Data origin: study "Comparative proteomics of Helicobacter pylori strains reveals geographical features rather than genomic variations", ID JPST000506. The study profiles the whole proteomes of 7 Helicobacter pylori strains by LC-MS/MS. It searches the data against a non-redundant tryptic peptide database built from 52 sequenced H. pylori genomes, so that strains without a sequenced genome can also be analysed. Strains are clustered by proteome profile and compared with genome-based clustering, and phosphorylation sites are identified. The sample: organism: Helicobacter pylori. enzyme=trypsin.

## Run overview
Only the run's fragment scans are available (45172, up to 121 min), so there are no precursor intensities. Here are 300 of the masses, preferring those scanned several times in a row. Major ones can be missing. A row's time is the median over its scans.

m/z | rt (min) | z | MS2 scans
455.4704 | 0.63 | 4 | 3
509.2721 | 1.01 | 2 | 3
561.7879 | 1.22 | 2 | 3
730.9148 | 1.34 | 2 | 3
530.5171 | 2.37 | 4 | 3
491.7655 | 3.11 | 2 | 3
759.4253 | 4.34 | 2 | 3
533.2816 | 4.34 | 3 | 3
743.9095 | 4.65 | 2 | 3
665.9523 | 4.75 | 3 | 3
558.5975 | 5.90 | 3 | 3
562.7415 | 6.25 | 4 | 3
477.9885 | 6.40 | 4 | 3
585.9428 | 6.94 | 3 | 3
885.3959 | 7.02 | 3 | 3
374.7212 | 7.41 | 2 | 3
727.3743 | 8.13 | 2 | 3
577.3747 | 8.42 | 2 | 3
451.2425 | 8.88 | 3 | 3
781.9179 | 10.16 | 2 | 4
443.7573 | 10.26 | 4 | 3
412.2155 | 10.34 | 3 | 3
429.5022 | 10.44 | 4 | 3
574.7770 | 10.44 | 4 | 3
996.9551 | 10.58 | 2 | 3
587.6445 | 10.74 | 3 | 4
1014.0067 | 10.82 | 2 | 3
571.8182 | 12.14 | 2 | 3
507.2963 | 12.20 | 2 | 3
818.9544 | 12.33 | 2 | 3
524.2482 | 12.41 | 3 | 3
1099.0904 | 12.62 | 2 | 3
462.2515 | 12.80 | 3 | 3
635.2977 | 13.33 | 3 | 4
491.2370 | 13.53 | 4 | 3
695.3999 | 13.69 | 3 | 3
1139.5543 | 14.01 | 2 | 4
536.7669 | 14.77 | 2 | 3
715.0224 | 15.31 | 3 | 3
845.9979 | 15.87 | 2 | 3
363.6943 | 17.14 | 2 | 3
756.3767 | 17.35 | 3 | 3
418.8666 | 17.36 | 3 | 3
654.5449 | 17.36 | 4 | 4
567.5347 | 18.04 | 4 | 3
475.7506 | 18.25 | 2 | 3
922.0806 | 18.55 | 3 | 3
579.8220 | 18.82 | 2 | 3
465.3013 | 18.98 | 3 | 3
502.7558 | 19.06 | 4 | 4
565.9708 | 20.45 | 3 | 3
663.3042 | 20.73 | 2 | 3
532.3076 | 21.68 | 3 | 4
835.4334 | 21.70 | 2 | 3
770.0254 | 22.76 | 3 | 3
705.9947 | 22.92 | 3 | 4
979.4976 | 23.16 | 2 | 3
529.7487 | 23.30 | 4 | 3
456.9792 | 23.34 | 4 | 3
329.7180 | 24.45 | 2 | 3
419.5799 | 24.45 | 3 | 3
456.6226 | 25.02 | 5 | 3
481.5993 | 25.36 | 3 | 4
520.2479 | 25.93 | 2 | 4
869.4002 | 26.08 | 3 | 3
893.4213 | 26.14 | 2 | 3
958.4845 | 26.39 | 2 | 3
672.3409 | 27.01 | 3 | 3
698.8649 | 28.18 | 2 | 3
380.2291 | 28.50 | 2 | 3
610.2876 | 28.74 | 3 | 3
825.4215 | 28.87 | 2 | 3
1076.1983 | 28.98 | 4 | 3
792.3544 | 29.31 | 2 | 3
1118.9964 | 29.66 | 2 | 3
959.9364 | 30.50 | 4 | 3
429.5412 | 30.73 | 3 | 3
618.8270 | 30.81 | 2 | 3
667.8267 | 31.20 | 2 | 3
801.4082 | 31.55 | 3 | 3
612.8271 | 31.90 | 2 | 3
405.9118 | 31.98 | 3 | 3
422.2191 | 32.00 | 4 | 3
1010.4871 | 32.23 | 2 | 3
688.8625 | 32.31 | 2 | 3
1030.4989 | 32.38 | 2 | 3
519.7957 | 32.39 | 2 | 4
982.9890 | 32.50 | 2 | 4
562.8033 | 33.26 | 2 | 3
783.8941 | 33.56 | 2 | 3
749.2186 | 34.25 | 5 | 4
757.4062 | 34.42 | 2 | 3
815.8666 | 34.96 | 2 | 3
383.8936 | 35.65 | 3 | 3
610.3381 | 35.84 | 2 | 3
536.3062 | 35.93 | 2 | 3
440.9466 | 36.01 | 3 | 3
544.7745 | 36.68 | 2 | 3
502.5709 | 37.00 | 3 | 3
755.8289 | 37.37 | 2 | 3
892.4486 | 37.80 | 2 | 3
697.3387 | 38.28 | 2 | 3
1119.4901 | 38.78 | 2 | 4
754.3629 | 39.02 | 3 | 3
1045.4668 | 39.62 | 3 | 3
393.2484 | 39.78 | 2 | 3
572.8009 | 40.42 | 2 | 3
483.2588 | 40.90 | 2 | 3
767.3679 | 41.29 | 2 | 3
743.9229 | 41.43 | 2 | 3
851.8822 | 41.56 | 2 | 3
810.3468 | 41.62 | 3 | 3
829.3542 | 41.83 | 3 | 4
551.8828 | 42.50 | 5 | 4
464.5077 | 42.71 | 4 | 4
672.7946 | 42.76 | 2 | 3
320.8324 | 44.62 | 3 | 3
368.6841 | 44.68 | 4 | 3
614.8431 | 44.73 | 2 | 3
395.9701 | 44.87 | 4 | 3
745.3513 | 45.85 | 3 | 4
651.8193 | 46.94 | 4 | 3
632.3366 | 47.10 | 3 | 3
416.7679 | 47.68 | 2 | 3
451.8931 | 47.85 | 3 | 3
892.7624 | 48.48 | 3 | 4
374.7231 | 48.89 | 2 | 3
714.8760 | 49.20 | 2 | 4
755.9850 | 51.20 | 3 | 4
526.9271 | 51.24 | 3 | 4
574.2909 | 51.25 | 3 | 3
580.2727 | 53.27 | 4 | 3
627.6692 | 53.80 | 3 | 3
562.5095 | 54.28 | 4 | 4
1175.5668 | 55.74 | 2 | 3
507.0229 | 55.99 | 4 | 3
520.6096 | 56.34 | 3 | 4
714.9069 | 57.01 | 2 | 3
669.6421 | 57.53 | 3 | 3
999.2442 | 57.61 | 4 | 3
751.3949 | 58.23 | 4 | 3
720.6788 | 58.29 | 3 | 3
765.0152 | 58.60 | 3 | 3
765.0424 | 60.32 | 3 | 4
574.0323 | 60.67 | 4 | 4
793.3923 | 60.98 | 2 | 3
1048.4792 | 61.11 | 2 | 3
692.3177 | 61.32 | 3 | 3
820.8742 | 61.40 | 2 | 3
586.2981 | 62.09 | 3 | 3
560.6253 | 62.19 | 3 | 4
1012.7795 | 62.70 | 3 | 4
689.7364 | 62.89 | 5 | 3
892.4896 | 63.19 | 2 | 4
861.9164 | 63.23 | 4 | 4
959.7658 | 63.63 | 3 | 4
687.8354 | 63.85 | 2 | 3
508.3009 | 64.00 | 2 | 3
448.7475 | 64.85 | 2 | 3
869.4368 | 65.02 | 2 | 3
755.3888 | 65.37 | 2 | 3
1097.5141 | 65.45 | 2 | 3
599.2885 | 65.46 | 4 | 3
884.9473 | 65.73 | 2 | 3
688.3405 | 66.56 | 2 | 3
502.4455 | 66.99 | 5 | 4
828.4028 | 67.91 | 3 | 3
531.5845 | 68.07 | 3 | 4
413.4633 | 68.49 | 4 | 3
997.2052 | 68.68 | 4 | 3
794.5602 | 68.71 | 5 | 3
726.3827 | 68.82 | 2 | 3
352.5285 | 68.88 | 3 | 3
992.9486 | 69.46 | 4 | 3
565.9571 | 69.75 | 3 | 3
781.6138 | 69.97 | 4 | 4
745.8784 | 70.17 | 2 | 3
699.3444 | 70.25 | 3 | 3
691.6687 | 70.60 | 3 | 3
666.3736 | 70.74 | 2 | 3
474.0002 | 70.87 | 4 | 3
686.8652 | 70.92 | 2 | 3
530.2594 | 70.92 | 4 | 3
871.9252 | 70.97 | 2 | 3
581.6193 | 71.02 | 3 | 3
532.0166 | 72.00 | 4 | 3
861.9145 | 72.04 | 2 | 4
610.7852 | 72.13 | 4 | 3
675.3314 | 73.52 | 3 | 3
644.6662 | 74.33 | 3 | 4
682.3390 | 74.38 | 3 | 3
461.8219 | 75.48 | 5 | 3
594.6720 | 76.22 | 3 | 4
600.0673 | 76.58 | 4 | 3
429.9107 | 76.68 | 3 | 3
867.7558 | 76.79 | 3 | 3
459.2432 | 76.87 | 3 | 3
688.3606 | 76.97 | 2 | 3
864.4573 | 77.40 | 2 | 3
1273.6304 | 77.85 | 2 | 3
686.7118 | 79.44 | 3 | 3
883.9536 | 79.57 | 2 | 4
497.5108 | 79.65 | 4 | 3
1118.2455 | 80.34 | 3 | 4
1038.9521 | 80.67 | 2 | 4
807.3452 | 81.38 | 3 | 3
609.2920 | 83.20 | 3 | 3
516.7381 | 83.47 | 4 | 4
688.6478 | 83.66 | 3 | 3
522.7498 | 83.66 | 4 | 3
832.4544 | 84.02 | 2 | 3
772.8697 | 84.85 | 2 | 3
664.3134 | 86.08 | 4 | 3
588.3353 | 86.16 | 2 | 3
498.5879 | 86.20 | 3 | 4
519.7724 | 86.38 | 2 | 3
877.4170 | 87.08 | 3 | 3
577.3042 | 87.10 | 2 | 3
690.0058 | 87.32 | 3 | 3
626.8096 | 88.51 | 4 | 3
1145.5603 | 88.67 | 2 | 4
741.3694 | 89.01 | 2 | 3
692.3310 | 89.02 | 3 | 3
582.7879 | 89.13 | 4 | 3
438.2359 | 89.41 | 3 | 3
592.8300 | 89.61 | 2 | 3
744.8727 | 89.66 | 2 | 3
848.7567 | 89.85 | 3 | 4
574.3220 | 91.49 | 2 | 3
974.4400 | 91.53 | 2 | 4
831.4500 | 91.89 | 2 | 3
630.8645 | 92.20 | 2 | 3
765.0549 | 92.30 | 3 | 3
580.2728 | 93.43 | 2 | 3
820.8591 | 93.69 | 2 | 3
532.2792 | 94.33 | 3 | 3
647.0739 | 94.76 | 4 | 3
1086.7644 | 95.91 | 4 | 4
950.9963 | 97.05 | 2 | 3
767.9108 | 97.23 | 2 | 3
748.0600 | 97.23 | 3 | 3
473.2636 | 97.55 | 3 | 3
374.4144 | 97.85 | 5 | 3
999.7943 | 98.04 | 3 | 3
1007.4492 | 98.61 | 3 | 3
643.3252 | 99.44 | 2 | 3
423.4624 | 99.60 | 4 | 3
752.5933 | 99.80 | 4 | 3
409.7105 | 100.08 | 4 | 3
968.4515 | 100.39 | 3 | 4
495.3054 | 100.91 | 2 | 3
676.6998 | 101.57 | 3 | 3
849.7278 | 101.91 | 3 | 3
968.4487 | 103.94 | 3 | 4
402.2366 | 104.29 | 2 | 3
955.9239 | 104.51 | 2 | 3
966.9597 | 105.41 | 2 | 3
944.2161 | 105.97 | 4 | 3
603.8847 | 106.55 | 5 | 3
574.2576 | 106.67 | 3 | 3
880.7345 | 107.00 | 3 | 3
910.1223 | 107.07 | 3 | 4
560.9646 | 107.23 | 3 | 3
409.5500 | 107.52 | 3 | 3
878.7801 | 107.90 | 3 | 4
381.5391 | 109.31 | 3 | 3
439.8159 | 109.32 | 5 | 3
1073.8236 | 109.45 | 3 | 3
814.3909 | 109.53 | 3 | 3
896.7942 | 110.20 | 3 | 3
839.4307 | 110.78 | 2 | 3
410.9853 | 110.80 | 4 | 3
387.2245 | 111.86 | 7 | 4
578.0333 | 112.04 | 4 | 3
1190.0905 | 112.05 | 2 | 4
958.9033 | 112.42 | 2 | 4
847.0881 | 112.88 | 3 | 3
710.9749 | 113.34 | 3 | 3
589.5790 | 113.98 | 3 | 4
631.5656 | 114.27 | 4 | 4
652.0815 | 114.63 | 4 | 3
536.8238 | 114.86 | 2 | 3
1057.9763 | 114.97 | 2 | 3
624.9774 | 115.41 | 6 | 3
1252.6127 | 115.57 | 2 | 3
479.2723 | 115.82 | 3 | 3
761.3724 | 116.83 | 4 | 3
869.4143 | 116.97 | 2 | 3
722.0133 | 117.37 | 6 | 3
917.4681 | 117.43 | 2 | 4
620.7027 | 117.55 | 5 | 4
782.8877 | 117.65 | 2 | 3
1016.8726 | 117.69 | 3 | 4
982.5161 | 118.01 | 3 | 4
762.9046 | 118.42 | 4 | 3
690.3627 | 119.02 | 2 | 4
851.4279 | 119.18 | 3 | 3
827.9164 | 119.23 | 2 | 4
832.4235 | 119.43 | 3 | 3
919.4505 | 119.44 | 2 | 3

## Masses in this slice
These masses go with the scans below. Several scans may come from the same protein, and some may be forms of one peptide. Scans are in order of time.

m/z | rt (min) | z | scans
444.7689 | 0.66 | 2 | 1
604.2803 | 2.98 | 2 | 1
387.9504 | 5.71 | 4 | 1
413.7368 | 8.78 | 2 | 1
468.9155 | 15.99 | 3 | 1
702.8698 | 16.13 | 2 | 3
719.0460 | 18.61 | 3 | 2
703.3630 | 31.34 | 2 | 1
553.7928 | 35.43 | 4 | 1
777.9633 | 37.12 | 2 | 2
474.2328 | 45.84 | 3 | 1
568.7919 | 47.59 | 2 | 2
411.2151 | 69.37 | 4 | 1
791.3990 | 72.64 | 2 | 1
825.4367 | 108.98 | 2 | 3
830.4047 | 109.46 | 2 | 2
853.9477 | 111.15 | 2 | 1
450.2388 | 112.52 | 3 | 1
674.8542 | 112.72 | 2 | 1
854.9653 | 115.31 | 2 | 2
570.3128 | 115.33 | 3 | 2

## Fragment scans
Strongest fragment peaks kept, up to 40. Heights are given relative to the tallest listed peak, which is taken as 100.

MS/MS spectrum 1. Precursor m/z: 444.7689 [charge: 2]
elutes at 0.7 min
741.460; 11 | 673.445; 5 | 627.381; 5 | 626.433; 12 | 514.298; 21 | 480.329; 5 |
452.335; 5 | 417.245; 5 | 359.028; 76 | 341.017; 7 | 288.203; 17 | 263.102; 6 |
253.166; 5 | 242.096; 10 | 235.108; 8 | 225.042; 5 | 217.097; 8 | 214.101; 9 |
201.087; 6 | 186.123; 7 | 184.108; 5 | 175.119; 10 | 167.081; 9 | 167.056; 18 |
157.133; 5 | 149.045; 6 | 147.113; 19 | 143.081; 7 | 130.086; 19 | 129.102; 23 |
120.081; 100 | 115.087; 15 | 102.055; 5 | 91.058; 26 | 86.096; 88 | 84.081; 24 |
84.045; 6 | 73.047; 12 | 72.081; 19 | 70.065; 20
Marked peaks:
70.065,immonium P
84.081,immonium K-NH3
86.096,immonium L/I
120.081,immonium F
129.102,y1-H2O
130.086,y1-NH3
147.113,y1
235.108,a2
263.102,b2
480.329,int(LRPL)
626.433,y5
741.460,y6
Proposed sequence: FDLRPLK
Conf.: 85%

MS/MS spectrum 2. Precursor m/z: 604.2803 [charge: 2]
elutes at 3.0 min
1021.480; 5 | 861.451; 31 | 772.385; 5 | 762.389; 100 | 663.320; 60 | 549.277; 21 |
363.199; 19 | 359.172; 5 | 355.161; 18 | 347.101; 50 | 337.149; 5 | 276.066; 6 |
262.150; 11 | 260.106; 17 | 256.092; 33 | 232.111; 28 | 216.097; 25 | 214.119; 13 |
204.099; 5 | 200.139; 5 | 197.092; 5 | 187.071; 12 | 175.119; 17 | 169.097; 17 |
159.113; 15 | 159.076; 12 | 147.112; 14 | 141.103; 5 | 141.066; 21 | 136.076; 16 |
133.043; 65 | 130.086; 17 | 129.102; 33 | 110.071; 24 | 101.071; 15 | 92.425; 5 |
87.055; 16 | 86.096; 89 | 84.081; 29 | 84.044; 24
Marked peaks:
87.055,immonium N
133.043,immonium C(cam)
159.076,a2
175.119,y1
187.071,b2
262.150,y2
347.101,b3
359.172,int(C(cam)VV)
363.199,y3
549.277,y4
663.320,y5
762.389,y6
861.451,y7
1021.480,y8
Proposed sequence: AN(deam)C(cam)VVNWTSR
Conf.: 98%

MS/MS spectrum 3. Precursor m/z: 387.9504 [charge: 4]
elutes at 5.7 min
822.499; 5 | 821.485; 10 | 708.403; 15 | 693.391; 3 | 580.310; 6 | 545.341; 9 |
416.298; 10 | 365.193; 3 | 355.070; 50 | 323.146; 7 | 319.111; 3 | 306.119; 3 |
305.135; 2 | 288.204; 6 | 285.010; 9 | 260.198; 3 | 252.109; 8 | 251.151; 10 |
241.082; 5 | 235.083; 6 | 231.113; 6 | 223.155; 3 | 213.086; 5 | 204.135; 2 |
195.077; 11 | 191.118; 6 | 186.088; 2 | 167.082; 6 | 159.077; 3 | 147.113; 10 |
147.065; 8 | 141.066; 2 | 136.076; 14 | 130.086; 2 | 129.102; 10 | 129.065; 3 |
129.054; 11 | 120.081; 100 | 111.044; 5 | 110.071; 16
Marked peaks:
110.071,immonium H
120.081,immonium F
129.102,y1-H2O
130.086,y1-NH3
136.076,immonium Y
147.113,y1
186.088,int(AN)
223.155,int(HL-CO)
241.082,b2-H2O
251.151,int(HL)
252.109,int(NH)
323.146,int(ANH)
365.193,int(NHL)
416.298,y3
545.341,y4
708.403,y5
821.485,y6
Proposed sequence: EEFANHLYELRK
Conf.: 90%

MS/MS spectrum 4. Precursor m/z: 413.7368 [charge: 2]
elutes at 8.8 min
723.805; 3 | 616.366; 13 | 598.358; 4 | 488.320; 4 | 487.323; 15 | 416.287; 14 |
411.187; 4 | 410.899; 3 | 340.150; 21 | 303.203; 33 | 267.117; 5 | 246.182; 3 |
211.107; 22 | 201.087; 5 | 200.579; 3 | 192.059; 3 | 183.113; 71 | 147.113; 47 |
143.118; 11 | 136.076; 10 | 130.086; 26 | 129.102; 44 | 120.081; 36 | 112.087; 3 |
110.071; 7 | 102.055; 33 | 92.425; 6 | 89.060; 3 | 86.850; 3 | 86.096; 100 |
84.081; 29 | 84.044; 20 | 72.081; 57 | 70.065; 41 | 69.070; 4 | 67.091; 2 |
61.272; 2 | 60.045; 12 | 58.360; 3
Marked peaks:
72.081,immonium V
84.044,a1
84.081,immonium K-NH3
86.096,immonium L/I
102.055,immonium E
129.102,y1-H2O
130.086,y1-NH3
147.113,y1
183.113,a2
201.087,int(EA)
211.107,b2
246.182,y2
303.203,y3
340.150,b3
411.187,b4
416.287,y4
487.323,y5
598.358,y6-H2O
616.366,y6
Proposed sequence: (pyro)-QVEALGVK
Conf.: 99%

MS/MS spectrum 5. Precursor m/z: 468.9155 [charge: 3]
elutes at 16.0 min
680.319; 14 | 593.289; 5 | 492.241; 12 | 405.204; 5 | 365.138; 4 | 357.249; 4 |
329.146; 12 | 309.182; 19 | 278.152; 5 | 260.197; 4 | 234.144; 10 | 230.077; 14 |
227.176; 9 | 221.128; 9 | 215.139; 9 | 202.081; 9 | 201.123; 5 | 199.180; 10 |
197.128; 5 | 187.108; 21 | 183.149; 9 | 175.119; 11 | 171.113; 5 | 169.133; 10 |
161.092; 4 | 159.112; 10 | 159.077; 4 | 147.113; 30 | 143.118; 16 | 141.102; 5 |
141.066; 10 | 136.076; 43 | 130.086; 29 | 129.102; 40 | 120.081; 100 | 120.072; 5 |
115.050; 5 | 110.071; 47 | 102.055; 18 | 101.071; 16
Marked peaks:
129.102,y1-H2O
130.086,y1-NH3
147.113,y1
202.081,a2
230.077,b2
234.144,y2
329.146,b3
405.204,y4
492.241,y5
593.289,y6
680.319,y7
Proposed sequence: NDVLIGISTSGNSK
Conf.: 99%

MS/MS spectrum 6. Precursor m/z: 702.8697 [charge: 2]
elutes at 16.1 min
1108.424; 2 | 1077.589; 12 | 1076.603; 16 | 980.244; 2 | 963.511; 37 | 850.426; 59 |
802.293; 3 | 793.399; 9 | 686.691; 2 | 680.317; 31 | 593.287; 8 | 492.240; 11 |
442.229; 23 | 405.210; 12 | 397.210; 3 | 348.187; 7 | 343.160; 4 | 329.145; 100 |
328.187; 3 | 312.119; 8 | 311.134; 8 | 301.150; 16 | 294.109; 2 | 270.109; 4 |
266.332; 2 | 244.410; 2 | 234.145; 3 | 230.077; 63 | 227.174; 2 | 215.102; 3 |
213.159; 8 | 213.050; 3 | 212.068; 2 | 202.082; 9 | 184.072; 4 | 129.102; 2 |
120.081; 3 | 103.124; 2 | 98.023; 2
Same neutral mass as scan 5, at another charge and at about the same time. Shared peaks include that scan's b2, b3, y2, y4, y5, y6 and y7.
Marked peaks:
129.102,y1-H2O
202.082,a2
212.068,b2-H2O
213.050,b2-NH3
213.159,int(VL)
215.102,int(DV)
227.174,int(LI)
230.077,b2
234.145,y2
301.150,a3
311.134,b3-H2O
312.119,b3-NH3
328.187,int(DVL)
329.145,b3
348.187,y3
397.210,y8++
405.210,y4
442.229,b4
492.240,y5
593.287,y6
680.317,y7
793.399,y8
850.426,y9
963.511,y10
1076.603,y11
Proposed sequence: NDVLIGISTSGNSK
Conf.: 99%

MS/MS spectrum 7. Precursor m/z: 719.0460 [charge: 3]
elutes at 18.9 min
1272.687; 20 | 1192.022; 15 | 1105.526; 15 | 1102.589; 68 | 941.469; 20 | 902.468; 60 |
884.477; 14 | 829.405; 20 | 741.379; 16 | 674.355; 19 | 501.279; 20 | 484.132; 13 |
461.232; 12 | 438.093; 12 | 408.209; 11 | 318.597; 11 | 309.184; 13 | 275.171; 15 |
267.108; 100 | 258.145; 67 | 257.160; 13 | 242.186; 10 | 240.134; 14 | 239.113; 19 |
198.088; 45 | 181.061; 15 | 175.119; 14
Marked peaks:
239.113,a2
257.160,y2-H2O
258.145,y2-NH3
267.108,b2
275.171,y2
461.232,y4
674.355,y6
741.379,b14++
902.468,y8
1102.589,y10
1272.687,y12
Proposed sequence: HEKNGAFVGISLEVGRADQK
Conf.: 90%

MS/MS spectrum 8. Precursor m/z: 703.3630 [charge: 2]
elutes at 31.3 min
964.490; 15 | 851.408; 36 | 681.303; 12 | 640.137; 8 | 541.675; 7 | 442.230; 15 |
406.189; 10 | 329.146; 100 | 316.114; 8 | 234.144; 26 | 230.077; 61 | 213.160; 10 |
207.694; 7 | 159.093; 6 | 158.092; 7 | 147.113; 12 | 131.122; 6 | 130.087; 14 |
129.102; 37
Relative to scan 6, the neutral mass is about 0.99 Da heavier. Recurring here: scan 6's b2, b3, b4 and y2. Moved by the same mass: that scan's y4 to 406.189, y7 to 681.303, y9 to 851.408, y10 to 964.490.
Marked peaks:
129.102,y1-H2O
130.087,y1-NH3
147.113,y1
213.160,int(VL)
230.077,b2
234.144,y2
329.146,b3
406.189,y4
442.230,b4
681.303,y7
851.408,y9
964.490,y10
Proposed sequence: NDVLIGISTSGN(deam)SK
Conf.: 98%

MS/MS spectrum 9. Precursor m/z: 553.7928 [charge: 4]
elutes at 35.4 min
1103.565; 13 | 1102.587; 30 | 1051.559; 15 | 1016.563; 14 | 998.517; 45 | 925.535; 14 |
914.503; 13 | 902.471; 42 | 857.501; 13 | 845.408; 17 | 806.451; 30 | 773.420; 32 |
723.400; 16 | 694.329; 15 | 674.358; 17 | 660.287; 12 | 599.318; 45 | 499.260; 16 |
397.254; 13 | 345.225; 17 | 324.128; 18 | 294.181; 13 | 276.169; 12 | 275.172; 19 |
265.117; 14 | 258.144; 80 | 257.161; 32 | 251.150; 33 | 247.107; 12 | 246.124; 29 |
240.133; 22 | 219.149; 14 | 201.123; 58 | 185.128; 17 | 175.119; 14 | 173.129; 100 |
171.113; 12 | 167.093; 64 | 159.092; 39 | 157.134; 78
Marked peaks:
167.093,a1
257.161,y2-H2O
258.144,y2-NH3
275.172,y2
324.128,b2
674.358,y6
694.329,b6
773.420,y7
902.471,y8
998.517,y9-NH3
1102.587,y10
Proposed sequence: H(cam)EKNGAFVGISLEVGRADQK
Conf.: 15%
Other possibilities: (cam)-HEKNGAFVGISLEVGRADQK (confidence 15%); HE(cam)KNGAFVGISLEVGRADQK (confidence 5%)
These differ only in where the modification sits.

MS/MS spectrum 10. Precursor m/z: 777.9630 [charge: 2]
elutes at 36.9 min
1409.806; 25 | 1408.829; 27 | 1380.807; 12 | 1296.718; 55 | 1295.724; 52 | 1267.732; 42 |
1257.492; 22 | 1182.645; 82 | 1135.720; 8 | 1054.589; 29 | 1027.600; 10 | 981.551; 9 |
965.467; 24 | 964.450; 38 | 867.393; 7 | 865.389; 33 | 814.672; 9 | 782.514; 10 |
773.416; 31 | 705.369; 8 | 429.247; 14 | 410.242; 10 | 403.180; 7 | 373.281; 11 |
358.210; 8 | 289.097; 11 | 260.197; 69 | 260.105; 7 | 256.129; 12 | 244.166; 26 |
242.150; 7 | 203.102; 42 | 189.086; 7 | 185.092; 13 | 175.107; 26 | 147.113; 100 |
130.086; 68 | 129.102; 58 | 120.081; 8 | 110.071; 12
Marked peaks:
129.102,y1-H2O
130.086,y1-NH3
147.113,y1
175.107,a2
185.092,b2-H2O
203.102,b2
242.150,int(LQ)
256.129,b3-H2O
260.197,y2
373.281,y3
403.180,b4
410.242,int(PALQ)
773.416,b7
782.514,y7
1054.589,b10
1135.720,y10-NH3
1182.645,b11
1267.732,a12
1295.724,b12
1296.718,b12 isotope
1408.829,b13
Proposed sequence: TTAETIRPALQIIK
Conf.: 99%

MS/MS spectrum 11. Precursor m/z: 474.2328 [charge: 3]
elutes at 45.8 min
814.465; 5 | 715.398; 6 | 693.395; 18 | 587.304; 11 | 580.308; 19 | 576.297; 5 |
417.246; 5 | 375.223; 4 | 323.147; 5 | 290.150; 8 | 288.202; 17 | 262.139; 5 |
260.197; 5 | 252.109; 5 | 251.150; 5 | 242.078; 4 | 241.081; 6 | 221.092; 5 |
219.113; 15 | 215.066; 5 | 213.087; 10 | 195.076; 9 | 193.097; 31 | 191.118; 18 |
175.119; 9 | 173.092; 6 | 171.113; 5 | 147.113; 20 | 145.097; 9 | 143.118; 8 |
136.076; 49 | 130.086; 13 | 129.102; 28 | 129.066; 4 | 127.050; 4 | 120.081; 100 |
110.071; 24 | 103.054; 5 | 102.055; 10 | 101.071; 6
Relative to scan 3, the neutral mass is about 128.10 Da lighter. Shifted by that mass: scan 3's y3 to 288.202 (y2 here), y4 to 417.246 (y3 here), y5 to 580.308 (y4 here), y6 to 693.395 (y5 here).
Marked peaks:
102.055,a1
110.071,immonium H
120.081,immonium F
136.076,immonium Y
175.119,y1
191.118,int(FA-CO)
219.113,int(FA)
241.081,b2-H2O
251.150,int(HL)
252.109,int(NH)
288.202,y2
323.147,int(ANH)
417.246,y3
580.308,y4
693.395,y5
Proposed sequence: EEFANHLYELR
Conf.: 99%

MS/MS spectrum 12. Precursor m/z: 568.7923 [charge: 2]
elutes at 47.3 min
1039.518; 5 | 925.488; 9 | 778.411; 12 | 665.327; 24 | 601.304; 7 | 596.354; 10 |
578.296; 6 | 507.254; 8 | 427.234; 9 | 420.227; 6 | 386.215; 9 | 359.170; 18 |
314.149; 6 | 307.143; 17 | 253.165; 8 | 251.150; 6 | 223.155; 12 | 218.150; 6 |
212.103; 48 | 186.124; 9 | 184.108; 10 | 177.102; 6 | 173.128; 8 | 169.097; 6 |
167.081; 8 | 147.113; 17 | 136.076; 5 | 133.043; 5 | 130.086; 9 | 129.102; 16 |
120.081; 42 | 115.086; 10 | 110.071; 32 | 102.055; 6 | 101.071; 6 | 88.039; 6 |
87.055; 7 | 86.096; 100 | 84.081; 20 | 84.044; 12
Marked peaks:
84.081,immonium K-NH3
86.096,immonium L/I
87.055,immonium N
120.081,immonium F
129.102,y1-H2O
130.086,y1-NH3
133.043,immonium C(cam)
147.113,y1
184.108,a2
212.103,b2
307.143,y2
359.170,b3
420.227,y3
507.254,y4
578.296,y5
665.327,y6
778.411,y7
925.488,y8
1039.518,y9
Proposed sequence: PNFLSASLC(cam)K
Conf.: 99%

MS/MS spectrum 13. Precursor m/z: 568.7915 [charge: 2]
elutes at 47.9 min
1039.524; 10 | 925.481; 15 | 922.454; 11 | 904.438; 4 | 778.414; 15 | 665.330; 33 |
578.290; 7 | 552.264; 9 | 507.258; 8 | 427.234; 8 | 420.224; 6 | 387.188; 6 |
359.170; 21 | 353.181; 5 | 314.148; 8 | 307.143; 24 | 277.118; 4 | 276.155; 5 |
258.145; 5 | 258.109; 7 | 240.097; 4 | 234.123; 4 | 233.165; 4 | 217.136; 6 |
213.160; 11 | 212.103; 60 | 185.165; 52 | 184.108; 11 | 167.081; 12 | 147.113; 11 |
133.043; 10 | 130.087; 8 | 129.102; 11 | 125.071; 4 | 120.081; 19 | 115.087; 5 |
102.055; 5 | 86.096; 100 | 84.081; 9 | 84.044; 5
The same precursor as scan 12. The peaks in common include scan 12's y2, y3, y4, y5, y6, y7, y8 and y9.
Marked peaks:
84.081,immonium K-NH3
86.096,immonium L/I
120.081,immonium F
129.102,y1-H2O
130.087,y1-NH3
133.043,immonium C(cam)
147.113,y1
184.108,a2
212.103,b2
307.143,y2
359.170,b3
420.224,y3
507.258,y4
578.290,y5
665.330,y6
778.414,y7
925.481,y8
1039.524,y9
Proposed sequence: PNFLSASLC(cam)K
Conf.: 99%

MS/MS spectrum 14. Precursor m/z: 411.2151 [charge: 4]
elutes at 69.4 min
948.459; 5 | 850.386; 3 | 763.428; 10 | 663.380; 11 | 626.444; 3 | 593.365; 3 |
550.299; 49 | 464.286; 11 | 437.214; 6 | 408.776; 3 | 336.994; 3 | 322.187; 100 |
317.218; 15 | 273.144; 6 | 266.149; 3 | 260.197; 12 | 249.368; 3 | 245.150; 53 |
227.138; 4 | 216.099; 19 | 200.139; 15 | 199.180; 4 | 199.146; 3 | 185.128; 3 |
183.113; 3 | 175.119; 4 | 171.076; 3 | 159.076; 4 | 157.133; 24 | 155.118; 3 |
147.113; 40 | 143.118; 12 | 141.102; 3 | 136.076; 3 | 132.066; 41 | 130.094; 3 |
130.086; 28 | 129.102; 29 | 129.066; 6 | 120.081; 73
Marked peaks:
120.081,immonium F
129.102,y1-H2O
130.086,y1-NH3
147.113,y1
216.099,b2
260.197,y2
317.218,y3
437.214,int(HGIE)
464.286,y4
763.428,y7
Proposed sequence: TNIFEHHGIEFGIK
Conf.: 90%

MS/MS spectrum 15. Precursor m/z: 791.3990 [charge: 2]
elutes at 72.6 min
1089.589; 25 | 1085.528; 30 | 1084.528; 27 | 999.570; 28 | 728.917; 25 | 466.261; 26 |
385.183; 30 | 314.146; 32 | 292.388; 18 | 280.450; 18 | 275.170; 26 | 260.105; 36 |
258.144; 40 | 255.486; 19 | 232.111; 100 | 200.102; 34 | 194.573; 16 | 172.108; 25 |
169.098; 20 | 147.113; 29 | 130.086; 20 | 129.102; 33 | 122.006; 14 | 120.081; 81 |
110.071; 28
Marked peaks:
120.081,immonium F
129.102,y1-H2O
130.086,y1-NH3
147.113,y1
172.108,a2
200.102,b2
258.144,y2-NH3
275.170,y2
314.146,b3
385.183,b4
1084.528,y9
1085.528,y9 isotope
Proposed sequence: (cam)-AANAISPFYLSDQK
Conf.: 35%

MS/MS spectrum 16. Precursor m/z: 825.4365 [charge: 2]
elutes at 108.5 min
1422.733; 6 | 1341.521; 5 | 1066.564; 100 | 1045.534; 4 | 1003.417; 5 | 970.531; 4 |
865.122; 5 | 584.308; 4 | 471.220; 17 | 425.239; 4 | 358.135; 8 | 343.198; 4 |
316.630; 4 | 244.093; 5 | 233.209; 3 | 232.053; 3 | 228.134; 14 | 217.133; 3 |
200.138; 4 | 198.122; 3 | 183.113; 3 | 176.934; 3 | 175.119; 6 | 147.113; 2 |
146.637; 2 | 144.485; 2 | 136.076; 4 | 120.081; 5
Marked peaks:
120.081,immonium F
136.076,immonium Y
175.119,y1
200.138,a2
228.134,b2
244.093,int(NE)
358.135,int(NEN)
471.220,b4
584.308,b5
1066.564,y9
1422.733,y12
Proposed sequence: INENLPYAQATFLR
Conf.: 45%
Other possibilities: INENIPYAQATFLR (confidence 45%)
I/L variants: identical fragment masses.

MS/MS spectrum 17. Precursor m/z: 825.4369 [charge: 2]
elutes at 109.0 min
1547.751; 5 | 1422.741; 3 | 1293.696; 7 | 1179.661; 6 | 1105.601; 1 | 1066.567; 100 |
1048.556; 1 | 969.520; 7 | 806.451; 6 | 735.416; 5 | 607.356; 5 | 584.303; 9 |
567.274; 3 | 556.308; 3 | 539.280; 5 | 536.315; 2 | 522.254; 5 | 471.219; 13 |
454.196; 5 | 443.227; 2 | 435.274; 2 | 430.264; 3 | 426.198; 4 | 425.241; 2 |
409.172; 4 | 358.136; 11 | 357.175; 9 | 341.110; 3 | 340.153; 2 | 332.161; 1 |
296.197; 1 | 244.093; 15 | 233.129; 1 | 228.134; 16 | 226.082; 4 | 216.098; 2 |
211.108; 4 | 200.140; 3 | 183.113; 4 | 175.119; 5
Marked peaks:
175.119,y1
200.140,a2
211.108,b2-NH3
216.098,int(NE-CO)
226.082,int(NE-H2O)
228.134,b2
244.093,int(NE)
332.161,int(PYA)
340.153,b3-NH3
357.175,b3
358.136,int(NEN)
435.274,y3
443.227,a4
454.196,b4-NH3
471.219,b4
536.315,y4
556.308,a5
567.274,b5-NH3
584.303,b5
607.356,y5
735.416,y6
806.451,y7
969.520,y8
1048.556,y9-H2O
1066.567,y9
1179.661,y10
1293.696,y11
1422.741,y12
Proposed sequence: INENLPYAQATFLR
Conf.: 50%
Other possibilities: INENIPYAQATFLR (confidence 50%)
I/L variants: identical fragment masses.

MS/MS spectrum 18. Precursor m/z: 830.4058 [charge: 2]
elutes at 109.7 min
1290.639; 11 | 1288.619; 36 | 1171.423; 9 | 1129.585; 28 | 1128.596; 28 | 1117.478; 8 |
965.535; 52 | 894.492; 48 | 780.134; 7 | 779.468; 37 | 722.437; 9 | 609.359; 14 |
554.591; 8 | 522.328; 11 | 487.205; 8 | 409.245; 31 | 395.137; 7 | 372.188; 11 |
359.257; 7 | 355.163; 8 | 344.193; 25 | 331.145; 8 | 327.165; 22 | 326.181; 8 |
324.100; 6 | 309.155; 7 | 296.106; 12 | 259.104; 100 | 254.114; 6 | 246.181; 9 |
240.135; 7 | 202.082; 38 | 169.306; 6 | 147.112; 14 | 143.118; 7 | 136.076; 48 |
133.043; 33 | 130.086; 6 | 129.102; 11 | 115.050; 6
Marked peaks:
129.102,y1-H2O
130.086,y1-NH3
133.043,immonium C(cam)
136.076,immonium Y
147.112,y1
202.082,b2
246.181,y2
259.104,b3
296.106,int(C(cam)Y-CO)
324.100,int(C(cam)Y)
331.145,int(GLC(cam))
344.193,a4
355.163,b4-NH3
372.188,b4
395.137,int(C(cam)YA)
409.245,y3
522.328,y4
609.359,y5
722.437,y6
779.468,y7
894.492,y8
965.535,y9
1128.596,y10
1288.619,y11
Proposed sequence: SNGLC(cam)YAN(deam)GISLYVK
Conf.: 99%

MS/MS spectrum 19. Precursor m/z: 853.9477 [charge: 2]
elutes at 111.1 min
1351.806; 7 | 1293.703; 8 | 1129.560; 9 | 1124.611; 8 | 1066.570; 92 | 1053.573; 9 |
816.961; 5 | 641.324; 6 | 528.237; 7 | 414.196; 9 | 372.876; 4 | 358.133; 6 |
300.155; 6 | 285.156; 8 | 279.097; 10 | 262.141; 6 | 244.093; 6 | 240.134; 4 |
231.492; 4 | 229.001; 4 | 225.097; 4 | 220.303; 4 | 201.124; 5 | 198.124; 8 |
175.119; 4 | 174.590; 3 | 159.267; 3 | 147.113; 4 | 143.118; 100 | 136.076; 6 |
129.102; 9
Marked peaks:
136.076,immonium Y
143.118,a1
175.119,y1
244.093,int(NE)
285.156,b2
414.196,b3
528.237,b4
641.324,b5
1066.570,y9
1293.703,y11
Proposed sequence: (cam)-INENLPYAQATFLR
Conf.: 30%
Other possibilities: (cam)-INENIPYAQATFLR (confidence 10%)
I/L variants: identical fragment masses.

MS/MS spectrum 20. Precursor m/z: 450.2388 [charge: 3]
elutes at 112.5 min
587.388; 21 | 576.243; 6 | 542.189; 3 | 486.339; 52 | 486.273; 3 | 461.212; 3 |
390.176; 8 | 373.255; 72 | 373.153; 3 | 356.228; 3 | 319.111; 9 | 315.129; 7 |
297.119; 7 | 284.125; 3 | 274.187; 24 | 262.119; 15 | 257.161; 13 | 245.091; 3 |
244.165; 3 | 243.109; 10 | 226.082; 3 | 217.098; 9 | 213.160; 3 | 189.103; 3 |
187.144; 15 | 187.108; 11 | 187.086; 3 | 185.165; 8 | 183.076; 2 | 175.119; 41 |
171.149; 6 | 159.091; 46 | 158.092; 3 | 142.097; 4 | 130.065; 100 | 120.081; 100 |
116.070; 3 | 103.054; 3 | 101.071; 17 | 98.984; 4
Marked peaks:
101.071,immonium Q
120.081,immonium F
158.092,y1-NH3
159.091,immonium W
175.119,y1
185.165,int(IV-CO)
213.160,int(IV)
243.109,int(NQ)
245.091,b2-NH3
257.161,y2-NH3
262.119,b2
274.187,y2
315.129,int(QAD)
356.228,y3-NH3
373.153,b3-NH3
373.255,y3
390.176,b3
461.212,b4
486.339,y4
576.243,b5
587.388,y5
Proposed sequence: FNQADWTIVVR
Conf.: 99%

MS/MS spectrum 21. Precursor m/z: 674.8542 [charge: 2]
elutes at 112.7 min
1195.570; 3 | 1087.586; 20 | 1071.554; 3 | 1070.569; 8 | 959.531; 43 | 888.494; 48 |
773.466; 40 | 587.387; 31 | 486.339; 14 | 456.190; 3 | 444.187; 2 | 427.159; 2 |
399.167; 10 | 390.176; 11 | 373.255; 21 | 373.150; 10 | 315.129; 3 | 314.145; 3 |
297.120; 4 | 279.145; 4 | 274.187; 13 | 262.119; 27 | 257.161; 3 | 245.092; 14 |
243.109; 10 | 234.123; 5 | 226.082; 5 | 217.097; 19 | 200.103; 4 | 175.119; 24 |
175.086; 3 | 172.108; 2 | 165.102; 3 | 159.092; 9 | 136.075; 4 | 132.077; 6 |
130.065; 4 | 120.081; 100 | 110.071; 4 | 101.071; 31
The same neutral mass as scan 20, in a different charge state and at about the same time. Recurring here: scan 20's b2, b3, y1, y2, y3, y4 and y5.
Marked peaks:
101.071,immonium Q
120.081,immonium F
159.092,immonium W
172.108,int(QA-CO)
175.119,y1
200.103,int(QA)
234.123,a2
243.109,int(NQ)
245.092,b2-NH3
257.161,y2-NH3
262.119,b2
274.187,y2
314.145,int(NQA)
315.129,int(QAD)
373.150,b3-NH3
373.255,y3
390.176,b3
444.187,b4-NH3
486.339,y4
587.387,y5
773.466,y6
888.494,y7
959.531,y8
1070.569,y9-NH3
1087.586,y9
Proposed sequence: FNQADWTIVVR
Conf.: 99%

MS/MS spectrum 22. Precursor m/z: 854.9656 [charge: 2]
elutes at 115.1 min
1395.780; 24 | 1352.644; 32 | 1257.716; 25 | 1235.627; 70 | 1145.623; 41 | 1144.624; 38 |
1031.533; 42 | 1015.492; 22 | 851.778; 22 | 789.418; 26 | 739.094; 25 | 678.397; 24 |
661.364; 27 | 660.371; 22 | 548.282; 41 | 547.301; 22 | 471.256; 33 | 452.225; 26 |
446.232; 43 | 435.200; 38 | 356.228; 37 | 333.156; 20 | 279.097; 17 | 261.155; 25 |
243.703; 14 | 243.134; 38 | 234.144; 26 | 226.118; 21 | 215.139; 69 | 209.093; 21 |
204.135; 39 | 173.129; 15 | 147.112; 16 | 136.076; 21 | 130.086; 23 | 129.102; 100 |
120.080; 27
Marked peaks:
129.102,y1-H2O
130.086,y1-NH3
147.112,y1
204.135,y2
435.200,b4-NH3
446.232,y4
452.225,b4
547.301,b5-H2O
548.282,b5-NH3
660.371,b6-H2O
661.364,b6-NH3
678.397,b6
789.418,y7
1031.533,y9
1144.624,y10
1145.623,y10 isotope
1257.716,y11
Proposed sequence: QSVHLLIETLENQGK
Conf.: 99%

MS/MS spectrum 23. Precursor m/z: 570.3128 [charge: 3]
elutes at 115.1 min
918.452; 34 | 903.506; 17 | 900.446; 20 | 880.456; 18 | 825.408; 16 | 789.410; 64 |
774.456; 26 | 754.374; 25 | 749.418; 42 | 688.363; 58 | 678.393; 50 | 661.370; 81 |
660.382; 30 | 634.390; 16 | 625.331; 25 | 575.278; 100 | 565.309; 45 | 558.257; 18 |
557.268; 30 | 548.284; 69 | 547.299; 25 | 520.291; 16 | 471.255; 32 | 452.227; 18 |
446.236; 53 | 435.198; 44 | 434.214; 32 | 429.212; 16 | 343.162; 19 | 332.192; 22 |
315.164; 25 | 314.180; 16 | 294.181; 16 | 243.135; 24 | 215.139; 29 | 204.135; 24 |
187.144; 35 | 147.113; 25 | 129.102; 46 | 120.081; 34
Same neutral mass as scan 22, at another charge and at about the same time. The peaks in common include scan 22's b4, b6, y1, y2, y4 and y7.
Marked peaks:
129.102,y1-H2O
147.113,y1
187.144,int(TL-CO)
204.135,y2
215.139,int(TL)
243.135,int(IE)
314.180,y3-H2O
315.164,b3
332.192,y3
429.212,y4-NH3
434.214,b4-H2O
435.198,b4-NH3
446.236,y4
452.227,b4
547.299,b5-H2O
548.284,b5-NH3
557.268,y5-H2O
558.257,y5-NH3
565.309,b5
575.278,y5
660.382,b6-H2O
661.370,b6-NH3
678.393,b6
688.363,y6
774.456,b7-NH3
789.410,y7
900.446,y8-H2O
918.452,y8
Proposed sequence: QSVHLLIETLENQGK
Conf.: 99%
Further peaks fit a co-eluting peptide: NKIDPGEAMDINLFK/3 at m/z 568.96, with y2 294.181, b4 471.255, b6 625.331, y5 634.390, y6 749.418, b7 754.374, b8 825.408, y7 880.456

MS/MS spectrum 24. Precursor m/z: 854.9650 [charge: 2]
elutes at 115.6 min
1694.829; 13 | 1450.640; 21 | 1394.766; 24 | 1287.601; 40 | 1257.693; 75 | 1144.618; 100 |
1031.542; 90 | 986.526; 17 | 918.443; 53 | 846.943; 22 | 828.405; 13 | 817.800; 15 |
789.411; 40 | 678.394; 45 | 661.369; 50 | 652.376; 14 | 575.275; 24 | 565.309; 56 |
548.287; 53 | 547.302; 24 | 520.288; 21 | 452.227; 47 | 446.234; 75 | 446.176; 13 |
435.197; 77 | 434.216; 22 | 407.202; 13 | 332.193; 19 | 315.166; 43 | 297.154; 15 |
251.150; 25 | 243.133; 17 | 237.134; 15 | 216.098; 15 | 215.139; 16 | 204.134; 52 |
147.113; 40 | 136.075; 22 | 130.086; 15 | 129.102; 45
Same neutral mass as scan 23, in a different charge state and at about the same time. The peaks in common include scan 23's b6, y1, y2, y3, y4, y5, y7 and y8.
Marked peaks:
129.102,y1-H2O
130.086,y1-NH3
147.113,y1
204.134,y2
215.139,int(TL)
216.098,b2
237.134,int(VH)
243.133,int(IE)
251.150,int(HL)
297.154,b3-H2O
315.166,b3
332.193,y3
434.216,b4-H2O
435.197,b4-NH3
446.234,y4
452.227,b4
547.302,b5-H2O
548.287,b5-NH3
565.309,b5
575.275,y5
661.369,b6-NH3
678.394,b6
789.411,y7
918.443,y8
1031.542,y9
1144.618,y10
1257.693,y11
1394.766,y12
Proposed sequence: QSVHLLIETLENQGK
Conf.: 99%

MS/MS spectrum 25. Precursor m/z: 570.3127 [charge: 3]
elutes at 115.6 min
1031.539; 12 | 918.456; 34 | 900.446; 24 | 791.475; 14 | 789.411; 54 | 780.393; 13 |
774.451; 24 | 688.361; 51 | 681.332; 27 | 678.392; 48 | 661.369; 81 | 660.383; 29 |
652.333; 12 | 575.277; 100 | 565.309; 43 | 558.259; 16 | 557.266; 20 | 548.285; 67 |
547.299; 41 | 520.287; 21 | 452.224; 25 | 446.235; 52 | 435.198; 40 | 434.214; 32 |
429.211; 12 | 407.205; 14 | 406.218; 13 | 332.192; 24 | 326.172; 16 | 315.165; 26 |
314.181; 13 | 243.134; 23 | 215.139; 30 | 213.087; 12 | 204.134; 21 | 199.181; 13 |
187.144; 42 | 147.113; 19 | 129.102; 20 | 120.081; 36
The same precursor as scan 23. Recurring here: scan 23's y1, y2, y3, y4, y5, y6, y7 and y8.
Marked peaks:
129.102,y1-H2O
147.113,y1
187.144,int(TL-CO)
204.134,y2
215.139,int(TL)
243.134,int(IE)
314.181,y3-H2O
315.165,b3
332.192,y3
429.211,y4-NH3
434.214,b4-H2O
435.198,b4-NH3
446.235,y4
452.224,b4
547.299,b5-H2O
548.285,b5-NH3
557.266,y5-H2O
565.309,b5
575.277,y5
660.383,b6-H2O
661.369,b6-NH3
678.392,b6
688.361,y6
774.451,b7-NH3
789.411,y7
791.475,b7
900.446,y8-H2O
918.456,y8
1031.539,y9
Proposed sequence: QSVHLLIETLENQGK
Conf.: 99%

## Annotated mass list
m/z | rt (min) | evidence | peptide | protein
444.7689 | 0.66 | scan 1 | FDLRPLK | nuoE
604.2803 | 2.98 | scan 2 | AN(deam)C(cam)VVNWTSR | Outer membrane protein (A0AB74KR16)
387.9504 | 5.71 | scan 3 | EEFANHLYELRK | Phosphate acetyltransferase (A0ABD6HY55)
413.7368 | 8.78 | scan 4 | (pyro)-QVEALGVK | gmhA
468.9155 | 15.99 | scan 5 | NDVLIGISTSGNSK | gmhA
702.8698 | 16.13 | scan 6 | NDVLIGISTSGNSK | gmhA
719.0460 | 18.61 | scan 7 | HEKNGAFVGISLEVGRADQK | Outer membrane protein (A0AB74KR16)
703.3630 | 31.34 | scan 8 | NDVLIGISTSGN(deam)SK | gmhA
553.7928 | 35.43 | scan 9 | H(cam)EKNGAFVGISLEVGRADQK (only a guess) | Outer membrane protein (A0AB74KR16), if the peptide is right
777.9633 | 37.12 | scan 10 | TTAETIRPALQIIK | Phosphate acetyltransferase (A0ABD6HY55)
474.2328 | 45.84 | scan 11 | EEFANHLYELR | Phosphate acetyltransferase (A0ABD6HY55)
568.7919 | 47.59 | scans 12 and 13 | PNFLSASLC(cam)K | a variant or close relative of Phosphate acetyltransferase (A0ABD6HY55)
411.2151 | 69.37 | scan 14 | TNIFEHHGIEFGIK | Outer membrane protein (A0AB74KR16)
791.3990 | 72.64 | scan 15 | (cam)-AANAISPFYLSDQK (only a guess) | Outer membrane protein (A0AB74KR16), if the peptide is right
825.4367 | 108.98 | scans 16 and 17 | INENLPYAQATFLR (I or L uncertain) | cag3
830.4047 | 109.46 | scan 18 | SNGLC(cam)YAN(deam)GISLYVK | cag3
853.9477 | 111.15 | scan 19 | (cam)-INENLPYAQATFLR (only a guess) | cag3, if the peptide is right
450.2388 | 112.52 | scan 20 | FNQADWTIVVR | nuoE
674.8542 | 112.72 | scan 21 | FNQADWTIVVR | nuoE
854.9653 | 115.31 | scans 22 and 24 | QSVHLLIETLENQGK | gmhA
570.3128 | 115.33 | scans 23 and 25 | QSVHLLIETLENQGK | gmhA

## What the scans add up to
- Scans 1, 20 and 21: 2 peptides of NADH dehydrogenase I subunit E (nuoE, A0A0B2DV79). These scans cover residues 4-10 and 63-73 of its 76 residues.
- Scans 2, 7 and 14: 3 peptides of Outer membrane protein (EGM89_04190, A0AB74KR16). These scans cover residues 61-80, 128-137 and 317-330 of its 388 residues. Scans 9 and 15 may belong here too.
- Scans 3, 10, 11, 12 and 13: 4 peptides of Phosphate acetyltransferase (F7209_07645, A0ABD6HY55) or of its close relatives.
- Scans 4, 5, 6, 8, 22, 23, 24 and 25: 3 peptides of Phosphoheptose isomerase (gmhA, A0AAW9KP75). These scans cover residues 30-44 and 103-124 of its 192 residues.
- Scans 16, 17 and 18: 2 peptides of Cag pathogenicity island protein 3 (cag3, A0A2Z5VEI8). These scans cover residues 167-180 and 423-437 of its 481 residues. Scan 19 may belong here too.